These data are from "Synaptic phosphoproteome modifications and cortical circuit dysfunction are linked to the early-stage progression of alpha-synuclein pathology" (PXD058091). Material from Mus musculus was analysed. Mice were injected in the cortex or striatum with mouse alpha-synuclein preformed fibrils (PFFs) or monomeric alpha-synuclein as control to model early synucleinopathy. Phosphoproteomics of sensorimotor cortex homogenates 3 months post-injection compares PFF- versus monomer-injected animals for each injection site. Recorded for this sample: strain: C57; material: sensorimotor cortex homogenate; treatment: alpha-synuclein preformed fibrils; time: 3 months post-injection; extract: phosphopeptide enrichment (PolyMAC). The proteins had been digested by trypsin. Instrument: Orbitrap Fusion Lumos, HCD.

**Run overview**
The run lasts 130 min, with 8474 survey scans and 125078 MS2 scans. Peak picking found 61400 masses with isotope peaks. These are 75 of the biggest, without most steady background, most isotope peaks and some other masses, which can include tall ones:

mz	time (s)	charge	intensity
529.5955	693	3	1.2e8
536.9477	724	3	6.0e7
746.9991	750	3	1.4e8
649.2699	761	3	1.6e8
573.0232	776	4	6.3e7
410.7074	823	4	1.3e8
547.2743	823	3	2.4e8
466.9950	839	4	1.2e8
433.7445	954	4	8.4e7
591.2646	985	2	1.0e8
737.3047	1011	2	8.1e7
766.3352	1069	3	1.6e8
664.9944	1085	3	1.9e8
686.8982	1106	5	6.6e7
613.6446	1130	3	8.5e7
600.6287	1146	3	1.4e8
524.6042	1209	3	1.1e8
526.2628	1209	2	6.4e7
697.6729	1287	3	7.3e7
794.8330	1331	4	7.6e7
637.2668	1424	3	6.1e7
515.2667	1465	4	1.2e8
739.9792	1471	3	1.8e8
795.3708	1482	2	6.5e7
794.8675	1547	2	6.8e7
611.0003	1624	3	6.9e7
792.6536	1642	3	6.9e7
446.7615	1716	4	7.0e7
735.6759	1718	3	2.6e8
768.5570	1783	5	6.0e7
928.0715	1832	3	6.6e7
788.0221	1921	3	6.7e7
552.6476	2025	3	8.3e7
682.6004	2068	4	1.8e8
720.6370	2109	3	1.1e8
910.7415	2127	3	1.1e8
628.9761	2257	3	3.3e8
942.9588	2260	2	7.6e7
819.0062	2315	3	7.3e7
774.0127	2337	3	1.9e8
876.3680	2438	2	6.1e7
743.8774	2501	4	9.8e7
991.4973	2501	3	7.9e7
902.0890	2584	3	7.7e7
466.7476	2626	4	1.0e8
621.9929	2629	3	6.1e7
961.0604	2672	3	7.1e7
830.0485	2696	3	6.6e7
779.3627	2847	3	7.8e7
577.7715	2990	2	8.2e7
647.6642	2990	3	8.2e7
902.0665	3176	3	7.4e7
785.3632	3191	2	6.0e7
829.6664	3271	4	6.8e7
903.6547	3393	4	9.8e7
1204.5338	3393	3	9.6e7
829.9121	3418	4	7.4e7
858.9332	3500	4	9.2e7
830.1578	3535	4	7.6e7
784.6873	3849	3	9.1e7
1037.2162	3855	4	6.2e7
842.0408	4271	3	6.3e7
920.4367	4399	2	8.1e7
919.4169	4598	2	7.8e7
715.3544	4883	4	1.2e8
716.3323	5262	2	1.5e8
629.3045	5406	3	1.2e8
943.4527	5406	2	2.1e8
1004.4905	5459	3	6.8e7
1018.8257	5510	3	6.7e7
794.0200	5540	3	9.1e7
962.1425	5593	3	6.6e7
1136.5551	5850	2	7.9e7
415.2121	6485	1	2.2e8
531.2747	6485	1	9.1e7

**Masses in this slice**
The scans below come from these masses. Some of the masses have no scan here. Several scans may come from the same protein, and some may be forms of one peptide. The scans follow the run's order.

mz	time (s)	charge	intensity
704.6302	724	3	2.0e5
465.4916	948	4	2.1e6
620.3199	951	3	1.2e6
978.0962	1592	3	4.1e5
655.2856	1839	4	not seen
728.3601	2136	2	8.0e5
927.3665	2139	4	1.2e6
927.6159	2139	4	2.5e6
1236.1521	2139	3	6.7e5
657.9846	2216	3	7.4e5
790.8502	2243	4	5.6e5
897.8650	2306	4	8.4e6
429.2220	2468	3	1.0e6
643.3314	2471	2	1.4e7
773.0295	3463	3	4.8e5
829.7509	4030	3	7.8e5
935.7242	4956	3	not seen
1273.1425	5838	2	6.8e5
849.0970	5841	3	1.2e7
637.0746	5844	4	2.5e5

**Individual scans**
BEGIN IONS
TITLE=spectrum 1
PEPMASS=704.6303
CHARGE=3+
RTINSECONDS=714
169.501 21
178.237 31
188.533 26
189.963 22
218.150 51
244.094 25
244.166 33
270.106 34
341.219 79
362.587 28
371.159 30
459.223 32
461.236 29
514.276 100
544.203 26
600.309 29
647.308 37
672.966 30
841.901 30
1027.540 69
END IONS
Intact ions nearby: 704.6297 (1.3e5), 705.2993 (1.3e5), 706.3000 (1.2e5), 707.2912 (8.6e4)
Peak annotations: {"y2": 244.166, "y3": 341.219, "y10": 1027.540, "y10++": 514.276, "b3-H3PO4": 244.094, "internal DPGT": 371.159}
Leading candidate: SS[+79.9663]SAENQEGDPGTDKSTPPK - 0.30 or SSS[+79.9663]AENQEGDPGTDKSTPPK - 0.30 or S[+79.9663]SSAENQEGDPGTDKSTPPK - 0.30
These differ only in where the modification sits.
From: Nuclear receptor binding SET domain protein 2 (Nsd2, D3Z3E0)

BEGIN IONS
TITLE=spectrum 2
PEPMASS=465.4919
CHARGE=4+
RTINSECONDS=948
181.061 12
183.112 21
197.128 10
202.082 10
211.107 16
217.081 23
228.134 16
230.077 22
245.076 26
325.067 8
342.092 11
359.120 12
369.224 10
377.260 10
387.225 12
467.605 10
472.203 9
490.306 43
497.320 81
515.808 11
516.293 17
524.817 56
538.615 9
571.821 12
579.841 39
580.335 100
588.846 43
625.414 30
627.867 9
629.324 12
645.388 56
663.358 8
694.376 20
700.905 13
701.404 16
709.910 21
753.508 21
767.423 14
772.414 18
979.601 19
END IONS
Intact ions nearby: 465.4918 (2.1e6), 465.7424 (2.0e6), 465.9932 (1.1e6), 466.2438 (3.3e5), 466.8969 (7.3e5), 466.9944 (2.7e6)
Peak annotations: {"y4": 497.320, "y5": 625.414, "y6": 753.508, "y6++": 377.260, "y8": 979.601, "y8++": 490.306, "y11++": 694.376, "b2": 228.134, "b4": 472.203, "y9-H3PO4++": 524.817, "y10-H3PO4++": 588.846, "y10-NH3++": 629.324, "y11-H3PO4++": 645.388, "y12-H3PO4++": 709.910, "y13-H3PO4++": 767.423, "b2-NH3": 211.107, "internal ND-CO": 202.082, "internal DE-CO": 217.081, "internal ND": 230.077, "internal DE": 245.076, "internal NDE": 359.120}
Leading candidate: LNDELQS[+79.9663]PEKKPRPK - 0.99
From: 480-kDa ankyrinG (Ank3, W6PPR4)

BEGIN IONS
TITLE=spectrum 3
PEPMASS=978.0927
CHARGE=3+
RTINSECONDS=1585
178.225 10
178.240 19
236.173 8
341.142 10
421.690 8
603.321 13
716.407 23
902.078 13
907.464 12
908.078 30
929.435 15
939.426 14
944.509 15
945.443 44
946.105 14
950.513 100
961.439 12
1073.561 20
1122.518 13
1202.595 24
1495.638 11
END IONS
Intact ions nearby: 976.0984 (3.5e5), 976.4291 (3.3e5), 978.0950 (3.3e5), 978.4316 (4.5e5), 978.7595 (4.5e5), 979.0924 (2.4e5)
Peak annotations: {"y6": 603.321, "y7": 716.407, "y9": 944.509, "y10": 1073.561, "y11": 1202.595, "b15-H3PO4": 1495.638, "p-H3PO4+++": 945.443}
Leading candidate: LPENGGNRAEDS[+79.9663]SEGHEEEVLGGRGEK - 0.30 or LPENGGNRAEDSS[+79.9663]EGHEEEVLGGRGEK - 0.25 or something unlisted - 0.45
These differ only in where the modification sits.
From: Receptor-type tyrosine-protein phosphatase-like N (Ptprn, Q60673), if the peptide is right

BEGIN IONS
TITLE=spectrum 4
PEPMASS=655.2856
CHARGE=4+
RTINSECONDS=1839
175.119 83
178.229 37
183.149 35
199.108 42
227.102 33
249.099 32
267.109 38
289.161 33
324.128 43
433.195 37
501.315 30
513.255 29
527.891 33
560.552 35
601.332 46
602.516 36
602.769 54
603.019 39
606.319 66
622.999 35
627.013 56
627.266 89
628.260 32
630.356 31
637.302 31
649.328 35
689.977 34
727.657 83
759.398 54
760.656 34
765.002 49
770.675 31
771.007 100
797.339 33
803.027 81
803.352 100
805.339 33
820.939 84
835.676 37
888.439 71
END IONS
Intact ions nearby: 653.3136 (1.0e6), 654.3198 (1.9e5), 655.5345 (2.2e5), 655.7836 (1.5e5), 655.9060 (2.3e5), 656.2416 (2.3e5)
Peak annotations: {"y1": 175.119, "y3": 289.161, "y5": 501.315, "y6": 630.356, "y7": 759.398, "y8": 888.439, "y9++": 513.255, "y23+++": 835.676, "y23++++": 627.013, "a2": 183.149, "internal EGH": 324.128, "y23++++ M+1": 627.266}
Leading candidate: LPENGGNRAEDS[+79.9663]SEGHEEEVLGGR - 0.50 or LPENGGNRAEDSS[+79.9663]EGHEEEVLGGR - 0.40
These differ only in where the modification sits.
From: Receptor-type tyrosine-protein phosphatase-like N (Ptprn, Q60673)

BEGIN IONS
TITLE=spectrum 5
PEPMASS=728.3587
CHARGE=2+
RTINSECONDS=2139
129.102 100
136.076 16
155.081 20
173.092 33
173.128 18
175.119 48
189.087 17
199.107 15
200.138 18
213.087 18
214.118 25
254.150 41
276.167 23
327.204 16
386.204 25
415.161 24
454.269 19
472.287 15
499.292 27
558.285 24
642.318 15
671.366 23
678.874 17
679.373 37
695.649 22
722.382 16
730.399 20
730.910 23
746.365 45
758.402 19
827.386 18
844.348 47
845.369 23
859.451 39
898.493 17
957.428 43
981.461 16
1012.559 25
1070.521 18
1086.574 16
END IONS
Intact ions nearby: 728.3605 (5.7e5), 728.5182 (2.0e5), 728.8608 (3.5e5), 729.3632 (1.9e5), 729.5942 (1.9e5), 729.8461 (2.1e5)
Peak annotations: {"y3": 415.161, "y7": 844.348, "y8": 957.428, "y9": 1070.521, "y11++": 642.318, "b2": 173.092, "b4": 386.204, "b5": 499.292, "y2-H3PO4": 189.087, "y7-H3PO4": 746.365, "y8-H3PO4": 859.451, "y10-H3PO4": 1086.574, "b2-H2O": 155.081, "b3-H2O": 254.150, "p-H3PO4++": 679.373, "internal VN": 214.118, "internal VNL": 327.204}
Leading candidate: ATVNLLGDEKKST[+79.9663] - 0.80 or ATVNLLGDEKKS[+79.9663]T - 0.20
These differ only in where the modification sits.
From: Receptor expression-enhancing protein (Reep5, G3X8R0)

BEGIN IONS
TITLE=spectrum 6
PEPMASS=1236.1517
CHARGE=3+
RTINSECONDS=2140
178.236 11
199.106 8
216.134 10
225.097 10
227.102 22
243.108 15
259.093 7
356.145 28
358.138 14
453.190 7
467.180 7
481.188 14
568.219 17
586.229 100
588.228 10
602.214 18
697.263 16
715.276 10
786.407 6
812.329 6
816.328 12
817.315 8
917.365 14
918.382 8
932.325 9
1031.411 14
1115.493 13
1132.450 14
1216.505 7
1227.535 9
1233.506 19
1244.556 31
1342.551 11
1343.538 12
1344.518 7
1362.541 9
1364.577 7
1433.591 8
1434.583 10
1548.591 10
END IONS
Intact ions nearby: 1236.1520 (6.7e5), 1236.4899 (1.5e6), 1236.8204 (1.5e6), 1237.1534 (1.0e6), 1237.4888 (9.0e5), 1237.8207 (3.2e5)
Peak annotations: {"y2": 243.108, "y3": 358.138, "y5": 586.229, "y6": 715.276, "y7": 816.328, "y8": 917.365, "y9": 1031.411, "y10": 1132.450, "y11": 1233.506, "y12": 1362.541, "y13": 1433.591, "y14": 1548.591, "b2": 216.134, "b7": 786.407, "b11": 1342.551, "y2-H2O": 225.097, "y5-H2O": 568.219, "y6-H2O": 697.263, "y12-H2O": 1344.518, "b2-NH3": 199.106, "b10-H3PO4": 1115.493, "b11-H3PO4": 1244.556, "internal EP": 227.102, "internal EE": 259.093, "internal EEP": 356.145, "internal PMDH": 481.188, "internal PEEMD": 602.214, "y13 M+1": 1434.583}
Leading candidate: SKAQKENS[+79.9663]MEEPEEMDSQDAETTNTTEPMDHS - 0.90 or SKAQKENSMEEPEEMDS[+79.9663]QDAETTNTTEPMDHS - 0.05
These differ only in where the modification sits.
From: Deubiquitinating protein VCPIP1 (Vcpip1, Q8CDG3)

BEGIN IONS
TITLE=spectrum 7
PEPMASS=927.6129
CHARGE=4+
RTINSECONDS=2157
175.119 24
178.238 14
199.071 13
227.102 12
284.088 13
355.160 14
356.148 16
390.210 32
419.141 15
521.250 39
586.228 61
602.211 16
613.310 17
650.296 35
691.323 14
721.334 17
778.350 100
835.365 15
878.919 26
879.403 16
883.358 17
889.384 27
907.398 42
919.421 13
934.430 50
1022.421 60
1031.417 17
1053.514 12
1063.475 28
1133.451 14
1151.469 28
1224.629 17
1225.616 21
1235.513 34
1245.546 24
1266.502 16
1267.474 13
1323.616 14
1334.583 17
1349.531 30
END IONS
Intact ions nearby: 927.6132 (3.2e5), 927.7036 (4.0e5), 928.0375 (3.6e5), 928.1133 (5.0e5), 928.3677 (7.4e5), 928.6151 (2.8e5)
Peak annotations: {"y5": 586.228, "y9": 1031.417, "b11-H3PO4": 1245.546}
Leading candidate: S[+79.9663]KAQKEN[+0.9840]SMEEPEEMDSQDAETTNTTEPMDHS - 0.40 or S[+79.9663]KAQ[+0.9840]KENSMEEPEEMDSQDAETTNTTEPMDHS - 0.10 or S[+79.9663]KAQKENSMEEPEEMDSQDAETTNTTEPMDHS via the M+1 peak - 0.05 or something unlisted - 0.45
The 1 Da shift has two readings: isotope or deamidation.
From: Deubiquitinating protein VCPIP1 (Vcpip1, Q8CDG3), if the peptide is right

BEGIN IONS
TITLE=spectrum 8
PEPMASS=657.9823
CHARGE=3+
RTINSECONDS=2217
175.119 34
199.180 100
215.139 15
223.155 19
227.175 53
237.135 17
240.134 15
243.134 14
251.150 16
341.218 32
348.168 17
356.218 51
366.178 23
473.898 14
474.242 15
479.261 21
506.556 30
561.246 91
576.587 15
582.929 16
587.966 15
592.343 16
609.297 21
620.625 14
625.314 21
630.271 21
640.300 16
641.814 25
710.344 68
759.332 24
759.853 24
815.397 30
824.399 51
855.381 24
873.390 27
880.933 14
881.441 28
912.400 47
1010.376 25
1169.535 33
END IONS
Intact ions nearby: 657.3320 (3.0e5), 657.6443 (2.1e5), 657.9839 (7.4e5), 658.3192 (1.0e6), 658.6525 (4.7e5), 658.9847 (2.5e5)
Peak annotations: {"y1": 175.119, "y4": 561.246, "y8": 1010.376, "y12++": 759.332, "y14++": 873.390, "b2": 227.175, "b3": 356.218, "b5": 592.343, "y5-H3PO4": 630.271, "y7-H3PO4": 855.381, "y8-H3PO4": 912.400, "y10-H3PO4": 1169.535, "y11-H3PO4++": 641.814, "y12-H3PO4++": 710.344, "y14-H3PO4++": 824.399, "y15-H3PO4++": 880.933, "a2": 199.180, "internal IE-CO": 215.139, "internal HI-CO": 223.155, "internal VH": 237.135, "internal IE": 243.134, "internal HI": 251.150, "internal EVH-H2O": 348.168, "internal EVH": 366.178, "internal IEVH": 479.261, "y15-H3PO4++ M+1": 881.441}
Leading candidate: IIEVHIEKGPQS[+79.9663]PC[+57.0215]ER - 0.99
From: a variant or close relative of 480-kDa ankyrinG (Ank3, W6PPR4)

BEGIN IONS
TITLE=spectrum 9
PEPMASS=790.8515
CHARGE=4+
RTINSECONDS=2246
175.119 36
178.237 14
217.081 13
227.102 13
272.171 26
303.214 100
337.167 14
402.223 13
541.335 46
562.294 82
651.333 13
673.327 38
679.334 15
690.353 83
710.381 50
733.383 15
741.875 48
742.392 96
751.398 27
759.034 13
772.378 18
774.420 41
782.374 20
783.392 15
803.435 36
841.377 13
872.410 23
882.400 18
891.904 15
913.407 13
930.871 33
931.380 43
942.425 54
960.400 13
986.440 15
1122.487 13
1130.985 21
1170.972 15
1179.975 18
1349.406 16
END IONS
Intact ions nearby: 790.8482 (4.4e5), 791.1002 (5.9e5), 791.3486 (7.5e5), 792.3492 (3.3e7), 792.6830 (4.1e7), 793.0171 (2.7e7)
Peak annotations: {"y1": 175.119, "y2": 303.214, "y5": 562.294, "y6": 690.353, "y7": 803.435, "y7++": 402.223, "y13++": 679.334, "y15++": 783.392, "b17++": 930.871, "y6-NH3": 673.327, "y6-NH3++": 337.167, "b17++ M+1": 931.380}
Leading candidate: LDVS[+79.9663]HSDTEESVTDHAGPPSSELQGSDKR - 0.25 or LDVSHS[+79.9663]DTEESVTDHAGPPSSELQGSDKR - 0.20 or LDVSHSDTEES[+79.9663]VTDHAGPPSSELQGSDKR - 0.20 or LDVSHSDT[+79.9663]EESVTDHAGPPSSELQGSDKR - 0.15 or something unlisted - 0.20
These differ only in where the modification sits.
From: 480-kDa ankyrinG (Ank3, W6PPR4)

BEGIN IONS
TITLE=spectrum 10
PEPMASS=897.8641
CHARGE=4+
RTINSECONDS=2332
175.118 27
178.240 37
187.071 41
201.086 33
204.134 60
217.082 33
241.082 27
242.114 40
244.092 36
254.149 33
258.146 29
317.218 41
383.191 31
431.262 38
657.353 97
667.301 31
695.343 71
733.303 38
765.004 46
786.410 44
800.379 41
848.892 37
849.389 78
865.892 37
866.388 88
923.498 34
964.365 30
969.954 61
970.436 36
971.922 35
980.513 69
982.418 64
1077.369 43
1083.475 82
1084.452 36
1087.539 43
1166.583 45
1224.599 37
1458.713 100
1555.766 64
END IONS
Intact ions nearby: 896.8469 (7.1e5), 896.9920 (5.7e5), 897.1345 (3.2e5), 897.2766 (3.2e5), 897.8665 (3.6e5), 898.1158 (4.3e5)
Peak annotations: {"y2": 204.134, "y3": 317.218, "y4": 431.262, "y6": 657.353, "y7": 786.410, "y16++": 865.892, "b10": 1077.369, "y18-H3PO4++": 971.922, "internal GEG": 244.092}
Leading candidate: DMKGGQDDDDAETGLT[+79.9663]EGEGEGEEEKEPENLGK - 0.65 or DMKGGQDDDDAET[+79.9663]GLTEGEGEGEEEKEPENLGK - 0.25
These differ only in where the modification sits.
From: Synaptotagmin-2 (Syt2, P46097)

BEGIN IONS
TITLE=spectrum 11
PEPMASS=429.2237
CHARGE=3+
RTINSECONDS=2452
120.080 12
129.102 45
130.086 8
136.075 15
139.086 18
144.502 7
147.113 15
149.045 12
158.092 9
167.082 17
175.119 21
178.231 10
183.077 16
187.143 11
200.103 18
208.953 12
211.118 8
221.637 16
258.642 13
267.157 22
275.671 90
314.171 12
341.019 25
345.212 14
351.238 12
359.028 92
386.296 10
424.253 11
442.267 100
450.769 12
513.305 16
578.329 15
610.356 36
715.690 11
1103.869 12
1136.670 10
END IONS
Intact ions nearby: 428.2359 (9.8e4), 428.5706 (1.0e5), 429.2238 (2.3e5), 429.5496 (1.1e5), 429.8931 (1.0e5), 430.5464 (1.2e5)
Peak annotations: {"y1": 147.113, "y3": 345.212, "y4": 442.267, "y4++": 221.637, "y5": 513.305, "y6": 610.356, "b2": 200.103, "y1-H2O": 129.102, "y1-NH3": 130.086, "y4-H2O": 424.253, "b2-NH3": 183.077, "b6-H3PO4": 578.329}
Leading candidate: AQLVS[+79.9663]PPAPPTK - 0.99
From: WAS/WASL-interacting protein family member 3 (Wipf3, P0C7L0)

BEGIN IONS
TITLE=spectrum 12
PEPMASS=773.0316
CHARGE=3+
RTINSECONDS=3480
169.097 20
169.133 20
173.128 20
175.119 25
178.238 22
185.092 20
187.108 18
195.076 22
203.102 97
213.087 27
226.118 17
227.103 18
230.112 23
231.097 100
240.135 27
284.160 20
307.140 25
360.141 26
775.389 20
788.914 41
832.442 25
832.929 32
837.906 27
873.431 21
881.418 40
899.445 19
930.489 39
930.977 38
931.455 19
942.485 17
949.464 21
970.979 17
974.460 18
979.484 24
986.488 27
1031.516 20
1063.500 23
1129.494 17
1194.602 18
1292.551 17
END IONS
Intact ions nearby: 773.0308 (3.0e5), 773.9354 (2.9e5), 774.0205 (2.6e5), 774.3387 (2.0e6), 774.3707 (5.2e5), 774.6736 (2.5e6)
Peak annotations: {"y14++": 837.906, "y15++": 881.418, "y17++": 979.484, "b2": 231.097, "b3": 360.141, "y7-H3PO4": 775.389, "y10-H3PO4": 1194.602, "y14-H3PO4++": 788.914, "y15-H3PO4++": 832.442, "y17-H3PO4++": 930.489, "y17-NH3++": 970.979, "b2-H2O": 213.087, "a2": 203.102, "internal VS-H2O": 169.097, "internal SP": 185.092, "internal VS": 187.108, "internal EP": 227.103, "internal PVS": 284.160}
Leading candidate: TEEPVSPLTAYQKSLEETS[+79.9663]K - 0.45 or TEEPVSPLTAYQKSLEET[+79.9663]SK - 0.30 or TEEPVSPLTAYQKS[+79.9663]LEETSK - 0.15
These differ only in where the modification sits.
From: 480-kDa ankyrinG (Ank3, W6PPR4)

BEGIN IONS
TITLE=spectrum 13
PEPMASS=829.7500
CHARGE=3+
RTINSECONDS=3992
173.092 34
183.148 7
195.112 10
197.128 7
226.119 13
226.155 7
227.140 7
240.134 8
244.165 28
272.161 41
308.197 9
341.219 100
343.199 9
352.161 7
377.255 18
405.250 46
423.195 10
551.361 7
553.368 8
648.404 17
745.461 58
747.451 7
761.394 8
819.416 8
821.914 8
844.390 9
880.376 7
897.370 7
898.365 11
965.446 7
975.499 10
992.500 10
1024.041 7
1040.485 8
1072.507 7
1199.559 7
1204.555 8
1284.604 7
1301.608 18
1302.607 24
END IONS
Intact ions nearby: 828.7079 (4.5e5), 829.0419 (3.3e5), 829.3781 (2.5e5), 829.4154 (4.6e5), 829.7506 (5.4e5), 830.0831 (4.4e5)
Peak annotations: {"y2": 244.165, "y3": 341.219, "y5": 551.361, "y6": 648.404, "y7": 745.461, "y11": 1199.559, "y21++": 1072.507, "b2": 173.092, "b3": 272.161, "b4": 343.199, "b8": 747.451, "y2-H2O": 226.155, "y2-NH3": 227.140, "internal PP": 195.112, "internal PGA": 226.119, "internal PPL": 308.197, "internal PPPL": 405.250}
Leading candidate: TAVAPPPLPGANNSGSET[+79.9663]PPPLPPK via the M+1 peak - 0.35 or TAVAPPPLPGAN[+0.9840]NSGSET[+79.9663]PPPLPPK - 0.15 or TAVAPPPLPGANNSGS[+79.9663]ETPPPLPPK via the M+1 peak - 0.15 or TAVAPPPLPGANN[+0.9840]SGSET[+79.9663]PPPLPPK - 0.15 or something unlisted - 0.20
From: WAS/WASL-interacting protein family member 3 (Wipf3, P0C7L0)

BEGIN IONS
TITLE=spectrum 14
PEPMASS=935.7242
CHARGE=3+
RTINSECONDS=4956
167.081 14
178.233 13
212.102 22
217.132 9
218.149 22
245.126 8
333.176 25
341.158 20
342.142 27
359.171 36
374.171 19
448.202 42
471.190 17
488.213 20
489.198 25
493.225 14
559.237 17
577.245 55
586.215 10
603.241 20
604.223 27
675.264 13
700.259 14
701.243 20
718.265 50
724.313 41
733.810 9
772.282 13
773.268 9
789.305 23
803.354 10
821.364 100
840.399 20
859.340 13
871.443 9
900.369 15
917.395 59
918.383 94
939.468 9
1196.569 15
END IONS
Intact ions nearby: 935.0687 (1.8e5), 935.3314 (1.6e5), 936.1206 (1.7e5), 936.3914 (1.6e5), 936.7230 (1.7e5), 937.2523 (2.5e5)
Peak annotations: {"y5": 493.225, "y8": 840.399, "y9": 939.468, "y11": 1196.569}
Leading candidate: QPPS[+79.9663]PQGS[+79.9663]PEDDTLEQVSFLDSSGK - 0.30 or QPPS[+79.9663]PQGSPEDDT[+79.9663]LEQVSFLDSSGK - 0.15 or QPPSPQGS[+79.9663]PEDDT[+79.9663]LEQVSFLDSSGK - 0.10 or something unlisted - 0.45
These differ only in where the modification sits.
From: 480-kDa ankyrinG (Ank3, W6PPR4), if the peptide is right

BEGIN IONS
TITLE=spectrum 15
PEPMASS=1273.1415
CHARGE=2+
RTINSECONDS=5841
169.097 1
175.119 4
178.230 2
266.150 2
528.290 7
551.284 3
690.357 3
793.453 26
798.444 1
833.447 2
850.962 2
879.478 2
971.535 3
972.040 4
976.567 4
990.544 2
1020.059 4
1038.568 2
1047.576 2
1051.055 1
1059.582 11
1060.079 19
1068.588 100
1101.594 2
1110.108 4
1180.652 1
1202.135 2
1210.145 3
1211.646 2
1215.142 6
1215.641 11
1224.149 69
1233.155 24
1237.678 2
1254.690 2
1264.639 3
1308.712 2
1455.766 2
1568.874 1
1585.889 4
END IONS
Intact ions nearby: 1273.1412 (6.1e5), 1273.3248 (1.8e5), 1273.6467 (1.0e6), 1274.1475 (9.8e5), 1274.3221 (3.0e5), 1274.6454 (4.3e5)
Peak annotations: {"y1": 175.119, "y5": 528.290, "y12": 1254.690, "y15": 1585.889, "y15++": 793.453, "y16++": 850.962, "y17++": 879.478, "y19++": 971.535, "y20++": 1020.059, "y21++": 1068.588, "y9-NH3": 976.567, "y11-NH3": 1180.652, "y12-NH3": 1237.678, "y13-NH3": 1308.712, "y14-NH3": 1455.766, "y15-NH3": 1568.874, "y21-H2O++": 1059.582, "y21-NH3++": 1060.079, "y22-H3PO4++": 1110.108, "b8-H3PO4": 690.357, "p-H3PO4++": 1224.149, "p-NH3++": 1264.639, "internal PA": 169.097, "internal PPA": 266.150, "internal PPALGD": 551.284, "y19++ M+1": 972.040}
Leading candidate: GGNT[+79.9663]PPALGDLFAGGFPVLRPAGQR - 0.90
From: WAS/WASL-interacting protein family member 3 (Wipf3, P0C7L0)

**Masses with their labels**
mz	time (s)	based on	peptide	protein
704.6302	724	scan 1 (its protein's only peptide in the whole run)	SS[+79.9663]SAENQEGDPGTDKSTPPK (site uncertain)	Nsd2 (rests on one peptide)
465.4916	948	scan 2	LNDELQS[+79.9663]PEKKPRPK	Ank3
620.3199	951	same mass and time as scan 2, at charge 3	LNDELQS[+79.9663]PEKKPRPK	Ank3
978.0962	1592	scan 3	LPENGGNRAEDS[+79.9663]SEGHEEEVLGGRGEK (only a guess)	Ptprn, if the peptide is right
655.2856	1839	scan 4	LPENGGNRAEDS[+79.9663]SEGHEEEVLGGR (site uncertain)	Ptprn
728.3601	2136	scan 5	ATVNLLGDEKKST[+79.9663] (site uncertain)	Reep5
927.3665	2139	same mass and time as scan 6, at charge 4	SKAQKENS[+79.9663]MEEPEEMDSQDAETTNTTEPMDHS (site uncertain)	Vcpip1
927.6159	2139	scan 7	S[+79.9663]KAQKEN[+0.9840]SMEEPEEMDSQDAETTNTTEPMDHS (only a guess)	Vcpip1, if the peptide is right
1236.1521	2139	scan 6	SKAQKENS[+79.9663]MEEPEEMDSQDAETTNTTEPMDHS (site uncertain)	Vcpip1
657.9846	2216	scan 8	IIEVHIEKGPQS[+79.9663]PC[+57.0215]ER	a variant or close relative of Ank3
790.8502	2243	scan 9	LDVS[+79.9663]HSDTEESVTDHAGPPSSELQGSDKR (site uncertain)	Ank3
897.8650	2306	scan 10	DMKGGQDDDDAETGLT[+79.9663]EGEGEGEEEKEPENLGK (site uncertain)	Syt2
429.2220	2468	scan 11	AQLVS[+79.9663]PPAPPTK	Wipf3
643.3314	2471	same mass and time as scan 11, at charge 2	AQLVS[+79.9663]PPAPPTK	Wipf3
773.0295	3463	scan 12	TEEPVSPLTAYQKSLEETS[+79.9663]K (site uncertain)	Ank3
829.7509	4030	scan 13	TAVAPPPLPGANNSGSET[+79.9663]PPPLPPK via the M+1 peak (modification uncertain)	Wipf3
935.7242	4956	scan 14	QPPS[+79.9663]PQGS[+79.9663]PEDDTLEQVSFLDSSGK (only a guess)	Ank3, if the peptide is right
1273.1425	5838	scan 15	GGNT[+79.9663]PPALGDLFAGGFPVLRPAGQR	Wipf3
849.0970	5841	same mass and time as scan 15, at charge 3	GGNT[+79.9663]PPALGDLFAGGFPVLRPAGQR	Wipf3
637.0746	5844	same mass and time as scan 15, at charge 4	GGNT[+79.9663]PPALGDLFAGGFPVLRPAGQR	Wipf3

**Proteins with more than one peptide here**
- Scans 2, 8, 9 and 12: 4 peptides of 480-kDa ankyrinG (Ank3, W6PPR4) or of its close relatives. Scan 14 may belong here too.
- Scans 11, 13 and 15: 3 peptides of WAS/WASL-interacting protein family member 3 (Wipf3, P0C7L0). These scans cover residues 103-127, 207-218 and 321-345 of its 485 residues.